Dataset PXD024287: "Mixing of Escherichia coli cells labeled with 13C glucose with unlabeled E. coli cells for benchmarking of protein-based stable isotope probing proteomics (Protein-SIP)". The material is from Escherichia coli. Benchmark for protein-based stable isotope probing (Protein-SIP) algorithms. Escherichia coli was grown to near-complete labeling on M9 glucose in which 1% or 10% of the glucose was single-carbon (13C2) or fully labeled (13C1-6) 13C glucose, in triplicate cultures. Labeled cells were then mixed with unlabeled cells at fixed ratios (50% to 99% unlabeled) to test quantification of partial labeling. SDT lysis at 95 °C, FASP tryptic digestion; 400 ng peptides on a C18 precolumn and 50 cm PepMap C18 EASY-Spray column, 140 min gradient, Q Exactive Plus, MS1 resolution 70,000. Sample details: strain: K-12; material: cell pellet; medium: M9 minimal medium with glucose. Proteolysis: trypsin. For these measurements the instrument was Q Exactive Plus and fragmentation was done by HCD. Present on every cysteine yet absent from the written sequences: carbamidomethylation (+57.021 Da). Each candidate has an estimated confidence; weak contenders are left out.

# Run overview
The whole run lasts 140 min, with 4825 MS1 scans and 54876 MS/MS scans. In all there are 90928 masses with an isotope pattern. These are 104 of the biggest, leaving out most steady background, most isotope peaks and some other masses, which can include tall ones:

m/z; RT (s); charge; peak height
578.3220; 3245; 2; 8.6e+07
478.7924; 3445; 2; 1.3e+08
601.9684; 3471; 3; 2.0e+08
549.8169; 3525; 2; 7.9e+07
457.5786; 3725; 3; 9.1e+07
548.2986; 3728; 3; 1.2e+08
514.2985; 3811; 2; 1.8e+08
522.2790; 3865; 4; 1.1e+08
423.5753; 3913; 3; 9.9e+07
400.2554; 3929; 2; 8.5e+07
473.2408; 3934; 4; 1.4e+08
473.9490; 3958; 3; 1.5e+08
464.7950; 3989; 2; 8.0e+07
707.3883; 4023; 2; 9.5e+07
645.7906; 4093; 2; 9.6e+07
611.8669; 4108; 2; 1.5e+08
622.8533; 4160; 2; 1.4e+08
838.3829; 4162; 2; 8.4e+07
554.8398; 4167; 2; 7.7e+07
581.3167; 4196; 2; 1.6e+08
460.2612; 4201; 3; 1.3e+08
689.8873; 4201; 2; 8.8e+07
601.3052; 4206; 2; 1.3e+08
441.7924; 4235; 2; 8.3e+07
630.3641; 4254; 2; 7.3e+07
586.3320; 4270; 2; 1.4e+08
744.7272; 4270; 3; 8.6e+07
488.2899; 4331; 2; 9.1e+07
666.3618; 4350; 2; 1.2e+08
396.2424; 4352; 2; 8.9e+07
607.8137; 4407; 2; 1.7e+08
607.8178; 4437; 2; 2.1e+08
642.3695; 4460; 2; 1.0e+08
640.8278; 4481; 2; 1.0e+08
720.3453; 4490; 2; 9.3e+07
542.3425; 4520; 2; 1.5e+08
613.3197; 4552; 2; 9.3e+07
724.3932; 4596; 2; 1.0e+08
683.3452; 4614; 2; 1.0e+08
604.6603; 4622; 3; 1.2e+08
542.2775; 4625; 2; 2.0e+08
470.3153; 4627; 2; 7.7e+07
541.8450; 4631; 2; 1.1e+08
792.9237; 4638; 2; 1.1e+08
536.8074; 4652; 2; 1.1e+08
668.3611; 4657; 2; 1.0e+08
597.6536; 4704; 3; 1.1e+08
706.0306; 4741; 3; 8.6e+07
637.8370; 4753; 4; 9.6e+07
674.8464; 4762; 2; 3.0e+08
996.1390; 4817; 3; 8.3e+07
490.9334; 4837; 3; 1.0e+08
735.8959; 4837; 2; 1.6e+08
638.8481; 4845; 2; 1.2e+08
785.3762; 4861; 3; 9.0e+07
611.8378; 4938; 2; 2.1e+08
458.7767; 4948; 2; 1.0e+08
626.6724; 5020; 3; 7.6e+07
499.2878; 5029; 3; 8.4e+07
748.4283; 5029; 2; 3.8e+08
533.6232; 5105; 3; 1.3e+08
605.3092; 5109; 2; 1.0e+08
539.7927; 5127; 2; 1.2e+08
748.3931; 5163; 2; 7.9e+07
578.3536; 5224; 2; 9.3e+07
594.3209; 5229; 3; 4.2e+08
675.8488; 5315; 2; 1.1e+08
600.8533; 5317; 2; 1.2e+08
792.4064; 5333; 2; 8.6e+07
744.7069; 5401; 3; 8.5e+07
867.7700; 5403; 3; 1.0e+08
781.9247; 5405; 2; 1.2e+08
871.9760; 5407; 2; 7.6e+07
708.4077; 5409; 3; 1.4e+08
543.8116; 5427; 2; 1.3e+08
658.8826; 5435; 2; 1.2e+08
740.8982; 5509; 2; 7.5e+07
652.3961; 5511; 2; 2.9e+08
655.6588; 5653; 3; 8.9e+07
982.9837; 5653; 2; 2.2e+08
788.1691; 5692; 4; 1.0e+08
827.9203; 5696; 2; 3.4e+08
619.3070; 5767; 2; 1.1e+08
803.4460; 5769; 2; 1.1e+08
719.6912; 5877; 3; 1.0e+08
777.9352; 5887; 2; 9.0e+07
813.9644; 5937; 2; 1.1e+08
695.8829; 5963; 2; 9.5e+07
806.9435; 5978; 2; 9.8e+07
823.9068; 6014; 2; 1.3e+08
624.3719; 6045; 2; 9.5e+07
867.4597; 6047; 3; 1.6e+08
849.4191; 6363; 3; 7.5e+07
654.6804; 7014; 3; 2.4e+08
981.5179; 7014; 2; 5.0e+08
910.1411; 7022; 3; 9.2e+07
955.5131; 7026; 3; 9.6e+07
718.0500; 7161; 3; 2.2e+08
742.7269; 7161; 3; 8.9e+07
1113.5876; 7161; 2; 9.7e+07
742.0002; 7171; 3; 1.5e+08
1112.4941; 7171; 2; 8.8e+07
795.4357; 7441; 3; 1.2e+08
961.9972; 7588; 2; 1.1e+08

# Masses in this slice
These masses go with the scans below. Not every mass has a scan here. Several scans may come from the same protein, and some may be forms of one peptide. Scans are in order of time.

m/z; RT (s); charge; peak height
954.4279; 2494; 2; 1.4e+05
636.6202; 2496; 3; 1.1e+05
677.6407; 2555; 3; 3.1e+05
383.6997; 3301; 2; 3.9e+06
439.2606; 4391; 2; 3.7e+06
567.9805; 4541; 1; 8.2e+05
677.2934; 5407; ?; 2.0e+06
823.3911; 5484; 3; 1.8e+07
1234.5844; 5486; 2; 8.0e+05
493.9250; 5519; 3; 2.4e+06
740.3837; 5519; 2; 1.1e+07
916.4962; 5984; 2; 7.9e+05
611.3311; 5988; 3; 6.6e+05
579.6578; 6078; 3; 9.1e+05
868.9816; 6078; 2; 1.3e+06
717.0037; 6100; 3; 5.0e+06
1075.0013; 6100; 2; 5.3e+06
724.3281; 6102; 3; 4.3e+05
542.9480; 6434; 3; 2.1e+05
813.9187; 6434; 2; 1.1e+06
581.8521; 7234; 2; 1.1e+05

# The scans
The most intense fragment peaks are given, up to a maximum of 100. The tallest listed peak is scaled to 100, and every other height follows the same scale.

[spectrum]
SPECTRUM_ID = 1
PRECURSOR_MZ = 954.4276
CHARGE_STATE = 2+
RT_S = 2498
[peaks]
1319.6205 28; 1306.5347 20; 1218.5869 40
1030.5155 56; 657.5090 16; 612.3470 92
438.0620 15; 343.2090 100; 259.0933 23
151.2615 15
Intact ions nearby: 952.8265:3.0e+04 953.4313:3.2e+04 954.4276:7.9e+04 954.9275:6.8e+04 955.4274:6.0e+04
Interpreted peaks: {"y3 +PAR": 343.21, "y6 +PAT": 612.35, "y10": 1030.52, "y12 +ST": 1218.59, "internal-EE": 259.09}
Leading candidate: SDEEQTSTTTDTPATPAR
Estimated probability: 90%
Protein: LPS-assembly lipoprotein LptE (lptE, Q8XBN9)

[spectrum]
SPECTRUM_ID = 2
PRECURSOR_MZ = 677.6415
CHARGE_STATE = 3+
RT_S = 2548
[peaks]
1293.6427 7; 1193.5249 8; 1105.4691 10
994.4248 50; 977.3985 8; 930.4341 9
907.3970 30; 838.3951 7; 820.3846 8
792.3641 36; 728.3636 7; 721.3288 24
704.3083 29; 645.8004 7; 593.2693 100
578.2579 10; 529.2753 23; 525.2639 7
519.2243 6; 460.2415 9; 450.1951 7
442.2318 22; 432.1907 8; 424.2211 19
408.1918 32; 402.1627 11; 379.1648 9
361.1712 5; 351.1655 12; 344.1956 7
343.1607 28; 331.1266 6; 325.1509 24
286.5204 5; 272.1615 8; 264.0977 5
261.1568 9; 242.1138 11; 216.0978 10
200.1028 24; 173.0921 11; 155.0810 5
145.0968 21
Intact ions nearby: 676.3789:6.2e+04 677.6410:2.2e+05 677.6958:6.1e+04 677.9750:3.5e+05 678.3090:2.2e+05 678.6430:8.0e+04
Interpreted peaks: {"y2 +NK": 261.16, "y3 +M[Oxidation]": 408.19, "y5 +GQ": 593.27, "y6 +Q": 721.33, "y7 +A": 792.36, "y8 +D": 907.40, "y9 +S": 994.42, "y11 +AQ": 1193.52, "b2 +AT": 173.09, "b4 +ST": 361.17, "b5 +V": 460.24, "b9": 838.40, "y3-CH4SO": 344.20, "y4-NH3": 519.22, "y5-CH4SO": 529.28, "y6-NH3": 704.31, "y9-CH4SO": 930.43, "y9-NH3": 977.40, "y10-NH3": 1105.47, "b2-H2O": 155.08, "b3-H2O": 242.11, "b4-H2O": 343.16, "b5-H2O": 442.23, "b9-H2O": 820.38, "a2": 145.10, "internal-AQ": 200.10, "internal-QS": 216.10, "internal-QSD": 331.13, "internal-AQSD": 402.16, "internal-YAQS": 450.20}
Leading candidate: ATSTVTGGYAQSDAQGQM[Oxidation]NK
Estimated probability: 99%
Protein: Outer membrane protein X (ompX, P0A919)

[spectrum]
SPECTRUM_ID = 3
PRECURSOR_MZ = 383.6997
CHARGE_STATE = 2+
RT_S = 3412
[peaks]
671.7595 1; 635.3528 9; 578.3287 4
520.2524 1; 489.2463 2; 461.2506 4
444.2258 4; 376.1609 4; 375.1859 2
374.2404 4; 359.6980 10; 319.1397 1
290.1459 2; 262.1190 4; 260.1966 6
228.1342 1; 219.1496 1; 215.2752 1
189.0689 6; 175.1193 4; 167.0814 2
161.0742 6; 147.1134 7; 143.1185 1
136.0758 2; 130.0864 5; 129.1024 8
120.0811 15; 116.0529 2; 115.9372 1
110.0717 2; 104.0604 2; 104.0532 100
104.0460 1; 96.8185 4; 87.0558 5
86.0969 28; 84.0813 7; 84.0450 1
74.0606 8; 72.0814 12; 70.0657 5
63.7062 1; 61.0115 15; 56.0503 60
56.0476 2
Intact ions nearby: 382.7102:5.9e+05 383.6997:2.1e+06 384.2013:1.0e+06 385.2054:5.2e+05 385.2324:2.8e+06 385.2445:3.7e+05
Interpreted peaks: {"y1 +K": 147.11, "y2 +L": 260.20, "y3 +N": 374.24, "y5 +GF": 578.33, "y6 +G": 635.35, "b2 +MG": 189.07, "y1-H2O": 129.10, "y1-NH3": 130.09, "a2": 161.07, "parent-NH3(2+)": 375.19, "internal-NL": 228.13, "internal-FN": 262.12, "internal-GFN": 319.14, "internal-GGFN": 376.16, "imm(K-NH3)": 84.08, "imm(L/I)": 86.10, "imm(N)": 87.06, "imm(M)": 104.05, "imm(F)": 120.08}
Leading candidate: MGGFNLK
Estimated probability: 99%
Protein: Outer membrane protein X (ompX, P0A919)

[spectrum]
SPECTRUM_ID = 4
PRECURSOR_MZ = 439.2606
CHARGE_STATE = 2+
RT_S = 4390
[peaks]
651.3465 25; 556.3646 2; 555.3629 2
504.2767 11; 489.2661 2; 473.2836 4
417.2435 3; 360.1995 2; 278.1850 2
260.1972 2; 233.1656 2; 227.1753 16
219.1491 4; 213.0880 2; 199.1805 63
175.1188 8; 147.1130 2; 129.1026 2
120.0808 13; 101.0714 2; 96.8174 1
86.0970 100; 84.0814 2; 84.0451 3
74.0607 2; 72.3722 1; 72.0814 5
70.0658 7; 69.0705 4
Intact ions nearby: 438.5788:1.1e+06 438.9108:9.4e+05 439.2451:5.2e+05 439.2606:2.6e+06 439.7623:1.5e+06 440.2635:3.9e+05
Interpreted peaks: {"y1 +R": 175.12, "y3 +LE": 417.24, "y4 +S": 504.28, "y5 +F": 651.35, "b2 +II": 227.18, "a2": 199.18, "imm(E-H2O)": 84.05, "imm(L/I)": 86.10, "imm(F)": 120.08}
Leading candidate: IIFSLER
Estimated probability: 95%
Protein: Flagellar brake protein YcgR (ycgR, P76010)

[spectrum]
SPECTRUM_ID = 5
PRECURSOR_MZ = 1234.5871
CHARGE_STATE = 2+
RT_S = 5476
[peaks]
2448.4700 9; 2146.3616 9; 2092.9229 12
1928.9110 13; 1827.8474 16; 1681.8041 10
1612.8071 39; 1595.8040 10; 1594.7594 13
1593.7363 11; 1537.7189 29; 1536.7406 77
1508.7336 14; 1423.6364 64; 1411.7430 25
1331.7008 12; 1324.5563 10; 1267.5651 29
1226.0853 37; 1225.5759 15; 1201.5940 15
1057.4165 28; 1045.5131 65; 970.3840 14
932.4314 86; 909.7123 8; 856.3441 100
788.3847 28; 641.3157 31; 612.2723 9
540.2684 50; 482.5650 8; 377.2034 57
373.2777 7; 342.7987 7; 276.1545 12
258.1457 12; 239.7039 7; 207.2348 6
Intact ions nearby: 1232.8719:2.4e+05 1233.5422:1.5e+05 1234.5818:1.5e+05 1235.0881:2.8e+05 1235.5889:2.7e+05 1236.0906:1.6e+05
Interpreted peaks: {"y2 +EK": 276.15, "y3 +T": 377.20, "y4 +Y": 540.27, "y5 +T": 641.32, "y6 +F": 788.38, "y8 +GS": 932.43, "y9 +I": 1045.51, "y11 +GV": 1201.59, "y13 +PL": 1411.74, "y15 +NS": 1612.81, "b4": 612.27, "b6 +ED": 856.34, "b7 +N": 970.38, "b8 +S": 1057.42, "b10 +PL": 1267.57, "b11 +G": 1324.56, "b12 +V": 1423.64, "b13 +I": 1536.74, "b14 +G": 1593.74, "b16 +SF": 1827.85, "b17 +T": 1928.91, "y2-H2O": 258.15, "y15-NH3": 1595.80, "a13": 1508.73, "parent-H2O(2+)": 1225.58, "parent-NH3(2+)": 1226.09}
Leading candidate: YRYEEDNSPLGVIGSFTYTEK
Estimated probability: 99%
Protein: Outer membrane protein X (ompX, P0A919)

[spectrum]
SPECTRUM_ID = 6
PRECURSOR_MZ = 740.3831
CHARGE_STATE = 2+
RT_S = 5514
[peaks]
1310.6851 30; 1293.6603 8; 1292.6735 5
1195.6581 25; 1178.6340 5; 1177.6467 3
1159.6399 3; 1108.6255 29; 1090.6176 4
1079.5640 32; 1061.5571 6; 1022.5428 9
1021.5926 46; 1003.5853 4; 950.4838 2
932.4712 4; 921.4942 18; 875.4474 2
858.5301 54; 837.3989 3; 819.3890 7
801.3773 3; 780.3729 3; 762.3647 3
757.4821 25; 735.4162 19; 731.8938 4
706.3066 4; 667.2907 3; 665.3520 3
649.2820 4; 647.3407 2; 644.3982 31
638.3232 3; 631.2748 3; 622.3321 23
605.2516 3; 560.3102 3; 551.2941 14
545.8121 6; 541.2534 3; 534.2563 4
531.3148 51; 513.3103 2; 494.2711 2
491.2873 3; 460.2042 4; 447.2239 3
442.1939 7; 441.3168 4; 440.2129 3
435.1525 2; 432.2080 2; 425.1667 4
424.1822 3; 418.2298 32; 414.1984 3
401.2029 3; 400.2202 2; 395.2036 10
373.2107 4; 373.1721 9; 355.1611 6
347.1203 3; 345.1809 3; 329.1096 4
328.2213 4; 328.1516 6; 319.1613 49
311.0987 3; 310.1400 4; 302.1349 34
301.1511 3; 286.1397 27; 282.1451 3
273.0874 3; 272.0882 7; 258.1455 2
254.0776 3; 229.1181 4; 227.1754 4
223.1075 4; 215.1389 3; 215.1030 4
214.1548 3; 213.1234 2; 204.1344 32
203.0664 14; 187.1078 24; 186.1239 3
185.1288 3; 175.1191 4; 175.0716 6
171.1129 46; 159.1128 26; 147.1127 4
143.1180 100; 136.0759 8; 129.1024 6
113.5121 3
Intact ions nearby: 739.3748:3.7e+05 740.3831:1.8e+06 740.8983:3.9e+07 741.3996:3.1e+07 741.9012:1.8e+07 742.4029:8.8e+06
Interpreted peaks: {"y1 +R": 175.12, "y3 +GY": 395.20, "y4 +V": 494.27, "y5 +G": 551.29, "y6 +A": 622.33, "y7 +I": 735.42, "y8 +W": 921.49, "y9 +T": 1022.54, "y10 +G": 1079.56, "y11 +V": 1178.63, "y12 +D": 1293.66, "b2 +SV": 187.11, "b3 +D": 302.13, "b4 +V": 401.20, "y10-H2O": 1061.56, "y12-H2O(2+)": 638.32, "b5-H2O": 440.21, "a2": 159.11, "a4": 373.21, "internal-VGT": 258.15, "imm(Y)": 136.08}
Leading candidate: SVDVGTWIAGVGYR
Estimated probability: 99%
Protein: Outer membrane protein X (ompX, P0A919)
Probably co-isolated: GLDSSYTLILVDGK (2+, m/z 740.90): y1 147.11, b2 171.11, y2 204.13, b3 286.14, y3 319.16, b4 373.17, y4 418.23, b5 460.20, y5 531.31, y6 644.40, y7 757.48, b8 837.40, y8 858.53, b9 950.48, y9 1021.59, y10 1108.63, y11 1195.66, y12 1310.69

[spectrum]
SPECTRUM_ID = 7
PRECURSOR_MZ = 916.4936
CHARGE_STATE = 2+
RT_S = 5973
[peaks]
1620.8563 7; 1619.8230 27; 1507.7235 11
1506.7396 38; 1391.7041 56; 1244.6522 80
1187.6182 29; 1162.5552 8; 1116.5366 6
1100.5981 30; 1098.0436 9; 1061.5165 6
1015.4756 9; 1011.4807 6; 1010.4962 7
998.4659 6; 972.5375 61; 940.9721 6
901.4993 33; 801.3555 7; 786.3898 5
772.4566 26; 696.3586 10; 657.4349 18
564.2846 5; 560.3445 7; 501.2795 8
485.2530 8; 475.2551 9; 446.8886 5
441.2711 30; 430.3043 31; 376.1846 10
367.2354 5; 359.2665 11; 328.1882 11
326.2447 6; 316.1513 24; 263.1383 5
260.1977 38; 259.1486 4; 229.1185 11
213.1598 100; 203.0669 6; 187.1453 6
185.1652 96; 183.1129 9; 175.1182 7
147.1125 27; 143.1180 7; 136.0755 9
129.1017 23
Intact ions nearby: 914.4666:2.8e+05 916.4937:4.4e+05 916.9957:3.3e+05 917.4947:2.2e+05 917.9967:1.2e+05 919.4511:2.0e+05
Interpreted peaks: {"y1 +K": 147.11, "y2 +L": 260.20, "y3 +V": 359.27, "y4 +A": 430.30, "y6 +NI": 657.43, "y7 +D": 772.46, "y8 +E": 901.50, "y9 +A": 972.54, "y10 +Q": 1100.60, "y11 +S": 1187.62, "y12 +G": 1244.65, "y13 +F": 1391.70, "y13(2+)": 696.36, "y14 +D": 1506.74, "y15 +L": 1619.82, "b2 +LV": 213.16, "b3 +L": 326.24, "b4 +D": 441.27, "y1-H2O": 129.10, "a2": 185.17, "internal-LD": 229.12, "internal-VLD": 328.19, "internal-LDF": 376.18, "internal-VLDF": 475.26}
Leading candidate: LVLDFGSQAEDNIAVLK
Estimated probability: 99%
Protein: Flagellar brake protein YcgR (ycgR, P76010)

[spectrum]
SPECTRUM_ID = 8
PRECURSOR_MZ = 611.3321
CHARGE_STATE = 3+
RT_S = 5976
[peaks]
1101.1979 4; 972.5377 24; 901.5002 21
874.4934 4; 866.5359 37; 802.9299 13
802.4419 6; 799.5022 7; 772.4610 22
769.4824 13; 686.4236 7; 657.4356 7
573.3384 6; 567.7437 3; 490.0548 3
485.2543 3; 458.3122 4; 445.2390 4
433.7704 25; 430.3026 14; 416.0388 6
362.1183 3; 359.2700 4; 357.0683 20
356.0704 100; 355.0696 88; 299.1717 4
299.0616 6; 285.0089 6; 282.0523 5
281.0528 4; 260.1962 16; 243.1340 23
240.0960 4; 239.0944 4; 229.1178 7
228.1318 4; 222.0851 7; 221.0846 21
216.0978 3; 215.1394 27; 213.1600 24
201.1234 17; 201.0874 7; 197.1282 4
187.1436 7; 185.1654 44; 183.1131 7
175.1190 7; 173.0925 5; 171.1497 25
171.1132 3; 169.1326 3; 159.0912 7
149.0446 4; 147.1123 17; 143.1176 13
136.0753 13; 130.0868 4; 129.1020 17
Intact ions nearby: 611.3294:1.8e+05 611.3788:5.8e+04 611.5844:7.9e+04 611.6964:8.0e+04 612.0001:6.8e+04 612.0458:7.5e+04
Same neutral mass as scan 7, at another charge and at about the same time. The peaks in common include that scan's y1, y2, y3, y4, y6, y7, y8 and y9.
Interpreted peaks: {"y1 +K": 147.11, "y2 +L": 260.20, "y3 +V": 359.27, "y4 +A": 430.30, "y6 +NI": 657.44, "y7 +D": 772.46, "y8 +E": 901.50, "y9 +A": 972.54, "b2 +LV": 213.16, "y1-H2O": 129.10, "y1-NH3": 130.09, "a2": 185.17, "internal-NIA": 299.17}
Leading candidate: LVLDFGSQAEDNIAVLK
Estimated probability: 99%
Protein: Flagellar brake protein YcgR (ycgR, P76010)

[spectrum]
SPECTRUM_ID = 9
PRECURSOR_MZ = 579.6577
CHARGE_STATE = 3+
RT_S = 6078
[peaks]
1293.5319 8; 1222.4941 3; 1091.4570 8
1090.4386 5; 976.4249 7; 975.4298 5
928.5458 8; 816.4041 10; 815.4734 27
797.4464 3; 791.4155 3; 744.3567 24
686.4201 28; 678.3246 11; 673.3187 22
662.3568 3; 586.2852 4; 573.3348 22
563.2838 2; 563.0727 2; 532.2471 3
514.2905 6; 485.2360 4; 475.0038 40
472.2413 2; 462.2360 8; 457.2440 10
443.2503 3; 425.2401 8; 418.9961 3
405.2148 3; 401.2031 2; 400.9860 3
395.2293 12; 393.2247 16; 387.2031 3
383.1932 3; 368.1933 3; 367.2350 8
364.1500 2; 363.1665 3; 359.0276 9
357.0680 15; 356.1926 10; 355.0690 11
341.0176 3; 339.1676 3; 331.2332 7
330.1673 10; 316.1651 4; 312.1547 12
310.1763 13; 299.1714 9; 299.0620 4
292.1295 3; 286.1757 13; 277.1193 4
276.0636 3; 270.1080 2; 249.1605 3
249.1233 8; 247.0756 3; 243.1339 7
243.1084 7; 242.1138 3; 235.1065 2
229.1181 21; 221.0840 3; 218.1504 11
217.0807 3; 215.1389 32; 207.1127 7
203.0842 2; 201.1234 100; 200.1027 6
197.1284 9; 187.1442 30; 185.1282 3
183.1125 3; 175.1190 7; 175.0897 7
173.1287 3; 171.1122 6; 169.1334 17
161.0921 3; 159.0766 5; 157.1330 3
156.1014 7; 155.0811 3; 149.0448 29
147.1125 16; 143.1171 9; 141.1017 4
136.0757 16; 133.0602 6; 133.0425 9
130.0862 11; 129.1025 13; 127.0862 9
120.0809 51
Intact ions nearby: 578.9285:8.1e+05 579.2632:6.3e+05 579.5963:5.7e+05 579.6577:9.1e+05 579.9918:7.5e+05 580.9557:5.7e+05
Interpreted peaks: {"y1 +K": 147.11, "y2 +A": 218.15, "y3 +I": 331.23, "y5 +NQ": 573.33, "y6 +L": 686.42, "y7 +E": 815.47, "y8 +L": 928.55, "b2 +VA": 171.11, "b3 +Q": 299.17, "b4 +Y": 462.24, "b6 +IS": 662.36, "y1-H2O": 129.10, "y1-NH3": 130.09, "y2-NH3": 201.12, "y7-H2O": 797.45, "b7-H2O": 791.42, "a2": 143.12, "internal-LNQ": 356.19, "internal-AQY": 363.17, "internal-QYI": 405.21, "internal-ELNQ": 485.24, "imm(F)": 120.08, "imm(Y)": 136.08}
Leading candidate: VAQYISFLELNQIAK
Estimated probability: 99%
Protein: Uncharacterized protein YggE (yggE, P0ADS7)
Probably co-isolated: DITLAMDCAASEFYK (3+, m/z 578.93): b2 229.12, y2 310.18, b3 330.17, b4 443.25, y3 457.24, b5 514.29, y4 586.29, y5 673.32, y6 744.36, y8 975.43

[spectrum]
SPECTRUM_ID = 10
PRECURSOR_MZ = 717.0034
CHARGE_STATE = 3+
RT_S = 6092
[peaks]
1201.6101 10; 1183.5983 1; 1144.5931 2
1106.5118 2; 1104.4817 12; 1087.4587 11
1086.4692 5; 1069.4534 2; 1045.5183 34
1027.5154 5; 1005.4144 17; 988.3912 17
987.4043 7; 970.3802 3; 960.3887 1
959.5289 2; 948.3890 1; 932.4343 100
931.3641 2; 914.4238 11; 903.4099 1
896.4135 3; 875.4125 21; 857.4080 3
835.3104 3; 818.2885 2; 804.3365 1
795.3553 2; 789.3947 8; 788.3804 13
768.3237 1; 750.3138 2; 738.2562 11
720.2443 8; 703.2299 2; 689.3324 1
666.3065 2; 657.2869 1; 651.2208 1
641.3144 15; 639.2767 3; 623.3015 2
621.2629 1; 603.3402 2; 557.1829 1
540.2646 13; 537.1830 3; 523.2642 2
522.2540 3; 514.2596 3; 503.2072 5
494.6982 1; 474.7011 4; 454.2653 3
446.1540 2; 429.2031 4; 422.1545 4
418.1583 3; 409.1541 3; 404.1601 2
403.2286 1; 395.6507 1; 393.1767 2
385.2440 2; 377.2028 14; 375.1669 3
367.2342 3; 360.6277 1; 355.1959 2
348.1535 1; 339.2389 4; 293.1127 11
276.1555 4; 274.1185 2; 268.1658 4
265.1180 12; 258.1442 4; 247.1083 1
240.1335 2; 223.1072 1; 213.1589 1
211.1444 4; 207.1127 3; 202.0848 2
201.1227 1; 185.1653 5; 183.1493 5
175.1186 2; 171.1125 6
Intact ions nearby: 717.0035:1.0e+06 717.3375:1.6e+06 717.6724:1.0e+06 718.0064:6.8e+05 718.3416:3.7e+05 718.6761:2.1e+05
Against scan 5, the neutral mass is about 319.17 Da lighter. Shared peaks include scan 5's y2, y3, y4, y5, y6, y8, y9 and y11. Moved by the same mass: scan 5's b6 to 537.18 (b4 here), b7 to 651.22 (b5 here), b8 to 738.26 (b6 here), b10 to 948.39 (b8 here), b12 to 1104.48 (b10 here).
Interpreted peaks: {"y2 +EK": 276.16, "y3 +T": 377.20, "y4 +Y": 540.26, "y5 +T": 641.31, "y6 +F": 788.38, "y7 +S": 875.41, "y8 +G": 932.43, "y9 +I": 1045.52, "y9(2+)": 523.26, "y10 +V": 1144.59, "y11 +G": 1201.61, "b2 +YE": 293.11, "b3 +E": 422.15, "b4 +D": 537.18, "b5 +N": 651.22, "b6 +S": 738.26, "b7 +P": 835.31, "b8 +L": 948.39, "b9 +G": 1005.41, "b10 +V": 1104.48, "y2-H2O": 258.14, "y4-H2O": 522.25, "y5-H2O": 623.30, "y7-H2O": 857.41, "y7-H2O(2+)": 429.20, "y8-H2O": 914.42, "y9-H2O": 1027.52, "y9-H2O(2+)": 514.26, "y11-H2O": 1183.60, "b6-H2O": 720.24, "b7-NH3": 818.29, "b8-NH3": 931.36, "b9-H2O": 987.40, "b9-NH3": 988.39, "b10-H2O": 1086.47, "b10-NH3": 1087.46, "a2": 265.12, "internal-LG": 171.11, "internal-PL-CO": 183.15, "internal-VI-CO": 185.17, "internal-PL": 211.14, "internal-VI": 213.16, "internal-PLG": 268.17, "internal-SPLG": 355.20, "internal-PLGV": 367.23, "internal-GSFT": 393.18, "internal-EDNS": 446.15}
Leading candidate: YEEDNSPLGVIGSFTYTEK
Estimated probability: 99%
Protein: Outer membrane protein X (ompX, P0A919)

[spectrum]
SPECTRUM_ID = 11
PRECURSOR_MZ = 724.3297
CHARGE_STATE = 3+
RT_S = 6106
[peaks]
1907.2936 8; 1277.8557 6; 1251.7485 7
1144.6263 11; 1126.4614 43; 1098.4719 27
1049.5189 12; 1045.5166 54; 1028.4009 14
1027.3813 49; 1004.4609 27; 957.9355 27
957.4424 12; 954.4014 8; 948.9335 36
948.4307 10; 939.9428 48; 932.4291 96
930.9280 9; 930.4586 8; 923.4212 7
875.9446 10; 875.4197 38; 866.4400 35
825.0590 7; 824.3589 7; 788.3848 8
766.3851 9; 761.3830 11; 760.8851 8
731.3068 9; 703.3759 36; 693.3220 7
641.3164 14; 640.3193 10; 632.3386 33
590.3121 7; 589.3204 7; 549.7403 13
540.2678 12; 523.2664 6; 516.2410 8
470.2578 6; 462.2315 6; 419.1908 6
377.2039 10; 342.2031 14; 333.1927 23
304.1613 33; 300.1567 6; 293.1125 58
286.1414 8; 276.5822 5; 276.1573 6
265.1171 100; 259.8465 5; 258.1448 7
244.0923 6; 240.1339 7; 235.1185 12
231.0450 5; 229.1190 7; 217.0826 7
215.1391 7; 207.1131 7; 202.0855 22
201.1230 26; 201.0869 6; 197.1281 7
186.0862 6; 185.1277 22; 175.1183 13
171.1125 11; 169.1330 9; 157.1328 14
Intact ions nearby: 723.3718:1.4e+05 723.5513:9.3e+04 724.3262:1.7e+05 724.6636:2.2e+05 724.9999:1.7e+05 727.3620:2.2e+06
Against scan 10, this peptide measures about 21.98 Da heavier. The peaks in common include that scan's y3, y4, y5, y6, y7, y8, y9 and y9(2+). Moved by the same mass: that scan's b9 to 1027.38, b10 to 1126.46.
Interpreted peaks: {"y2 +EK": 276.16, "y3 +T": 377.20, "y4 +Y": 540.27, "y5 +T": 641.32, "y6 +F": 788.38, "y7 +S": 875.42, "y8 +G": 932.43, "y9 +I": 1045.52, "y9(2+)": 523.27, "y17(2+)": 939.94, "y18(2+) +E": 1004.46, "b2 +YE": 293.11, "b9": 1027.38, "b10 +V": 1126.46, "y2-H2O": 258.14, "y17-H2O(2+)": 930.93, "a2": 265.12, "a10": 1098.47, "internal-LG": 171.11}
Leading candidate: YEEDNSPLGVIGSFTYTEK + a sodium ion in place of a proton (+21.982 Da) (site open)
Estimated probability: 90%
Protein: Outer membrane protein X (ompX, P0A919)

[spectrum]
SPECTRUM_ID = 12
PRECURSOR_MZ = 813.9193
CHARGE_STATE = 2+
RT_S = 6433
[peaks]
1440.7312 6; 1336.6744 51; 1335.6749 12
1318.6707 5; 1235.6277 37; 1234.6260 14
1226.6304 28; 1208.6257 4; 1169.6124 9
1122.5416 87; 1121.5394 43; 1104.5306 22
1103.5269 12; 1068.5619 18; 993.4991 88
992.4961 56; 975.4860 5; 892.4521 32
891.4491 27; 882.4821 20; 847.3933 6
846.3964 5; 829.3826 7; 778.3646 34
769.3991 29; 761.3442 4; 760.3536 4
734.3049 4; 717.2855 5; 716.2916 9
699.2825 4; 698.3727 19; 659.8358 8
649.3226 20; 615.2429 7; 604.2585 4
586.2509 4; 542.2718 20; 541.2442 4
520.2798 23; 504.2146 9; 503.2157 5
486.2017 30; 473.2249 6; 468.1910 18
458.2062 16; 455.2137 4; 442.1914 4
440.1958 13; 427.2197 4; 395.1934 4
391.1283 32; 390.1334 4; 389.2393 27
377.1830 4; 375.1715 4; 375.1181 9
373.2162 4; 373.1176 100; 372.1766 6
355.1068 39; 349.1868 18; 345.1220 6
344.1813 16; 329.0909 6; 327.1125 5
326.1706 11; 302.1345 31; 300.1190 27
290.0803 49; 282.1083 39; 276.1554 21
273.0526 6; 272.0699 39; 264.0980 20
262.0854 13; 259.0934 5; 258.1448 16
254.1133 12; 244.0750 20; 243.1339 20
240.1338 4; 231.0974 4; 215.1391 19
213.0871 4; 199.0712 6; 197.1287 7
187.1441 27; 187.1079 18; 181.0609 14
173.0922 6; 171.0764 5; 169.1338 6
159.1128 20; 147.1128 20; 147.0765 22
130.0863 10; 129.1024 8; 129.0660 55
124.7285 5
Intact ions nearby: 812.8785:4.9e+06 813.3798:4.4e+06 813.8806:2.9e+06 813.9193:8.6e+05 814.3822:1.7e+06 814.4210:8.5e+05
Compared with scan 6, this peptide measures about 147.07 Da heavier. Shared peaks include scan 6's b2 and b3. Moved by the same mass: that scan's y3 to 542.27 (y4 here), y6 to 769.40 (y7 here), y7 to 882.48 (y8 here), y8 to 1068.56 (y9 here), y9 to 1169.61 (y10 here).
Interpreted peaks: {"y4": 542.27, "y7 +AGV": 769.40, "y8 +I": 882.48, "y9 +W": 1068.56, "y10 +T": 1169.61, "y11 +G": 1226.63, "y13 +DV": 1440.73, "b2 +SV": 187.11, "b3 +D": 302.13, "y11-H2O": 1208.63, "a2": 159.11}
Leading candidate: SVDVGTWIAGVGYRF
Estimated probability: 90%
Protein: Outer membrane protein X (ompX, P0A919)
Probably co-isolated: ECTLETLEEMLEK (2+, m/z 812.88): y1 147.11, y2 276.16, b2 290.08, y3 389.24, b3 391.13, b4 504.21, y4 520.28, y5 649.32, b6 734.30, y6 778.36, y7 891.45, y8 992.50, y9 1121.54, y10 1234.63, y11 1335.67

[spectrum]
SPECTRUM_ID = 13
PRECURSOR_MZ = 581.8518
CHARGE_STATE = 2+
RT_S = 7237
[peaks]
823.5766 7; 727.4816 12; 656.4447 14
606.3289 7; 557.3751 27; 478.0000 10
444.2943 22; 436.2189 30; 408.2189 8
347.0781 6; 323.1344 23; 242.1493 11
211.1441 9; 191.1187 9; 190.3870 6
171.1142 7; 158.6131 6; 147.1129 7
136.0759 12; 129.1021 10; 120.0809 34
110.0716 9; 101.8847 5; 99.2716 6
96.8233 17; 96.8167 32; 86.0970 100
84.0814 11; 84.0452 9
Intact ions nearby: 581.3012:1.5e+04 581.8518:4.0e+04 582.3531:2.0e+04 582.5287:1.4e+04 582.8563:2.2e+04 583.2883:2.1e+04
Interpreted peaks: {"y4": 444.29, "y5 +L": 557.38, "y6 +V": 656.44, "y7 +A": 727.48, "b3 +[Gln->pyro-Glu]-QNP": 323.13, "b4 +L": 436.22, "b6 +AV": 606.33, "a1": 84.05, "internal-AV": 171.11, "internal-PL": 211.14, "imm(L/I)": 86.10}
Leading candidate: [Gln->pyro-Glu]-QNPLAVLGVLR
Estimated probability: 99%
Protein: Flagellar brake protein YcgR (ycgR, P76010)

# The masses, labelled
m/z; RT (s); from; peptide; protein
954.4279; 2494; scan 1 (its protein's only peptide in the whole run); SDEEQTSTTTDTPATPAR; lptE (rests on one peptide)
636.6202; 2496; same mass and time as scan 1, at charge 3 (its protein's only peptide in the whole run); SDEEQTSTTTDTPATPAR; lptE (rests on one peptide)
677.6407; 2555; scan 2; ATSTVTGGYAQSDAQGQM[Oxidation]NK; ompX
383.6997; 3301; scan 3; MGGFNLK; ompX
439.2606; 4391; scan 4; IIFSLER; ycgR
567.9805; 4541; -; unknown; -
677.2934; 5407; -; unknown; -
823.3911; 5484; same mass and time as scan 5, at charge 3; YRYEEDNSPLGVIGSFTYTEK; ompX
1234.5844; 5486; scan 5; YRYEEDNSPLGVIGSFTYTEK; ompX
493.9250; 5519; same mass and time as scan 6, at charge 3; SVDVGTWIAGVGYR; ompX
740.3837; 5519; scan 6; SVDVGTWIAGVGYR; ompX
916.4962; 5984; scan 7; LVLDFGSQAEDNIAVLK; ycgR
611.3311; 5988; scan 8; LVLDFGSQAEDNIAVLK; ycgR
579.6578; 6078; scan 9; VAQYISFLELNQIAK; yggE
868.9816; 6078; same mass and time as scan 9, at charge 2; VAQYISFLELNQIAK; yggE
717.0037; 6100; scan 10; YEEDNSPLGVIGSFTYTEK; ompX
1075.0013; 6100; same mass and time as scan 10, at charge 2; YEEDNSPLGVIGSFTYTEK; ompX
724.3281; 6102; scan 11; YEEDNSPLGVIGSFTYTEK and a sodium ion in place of a proton (+21.982 Da), position not fixed by the fragments; ompX
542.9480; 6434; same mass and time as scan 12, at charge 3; SVDVGTWIAGVGYRF; ompX
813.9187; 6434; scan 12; SVDVGTWIAGVGYRF; ompX
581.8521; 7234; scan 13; [Gln->pyro-Glu]-QNPLAVLGVLR; ycgR

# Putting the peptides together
- Scans 2, 3, 5, 6, 10, 11 and 12: 6 peptides of Outer membrane protein X (ompX, P0A919). These scans cover residues 24-71 and 157-171 of its 171 residues.
- Scans 4, 7, 8 and 13: 3 peptides of Flagellar brake protein YcgR (ycgR, P76010). These scans cover residues 11-21, 51-67 and 227-233 of its 244 residues.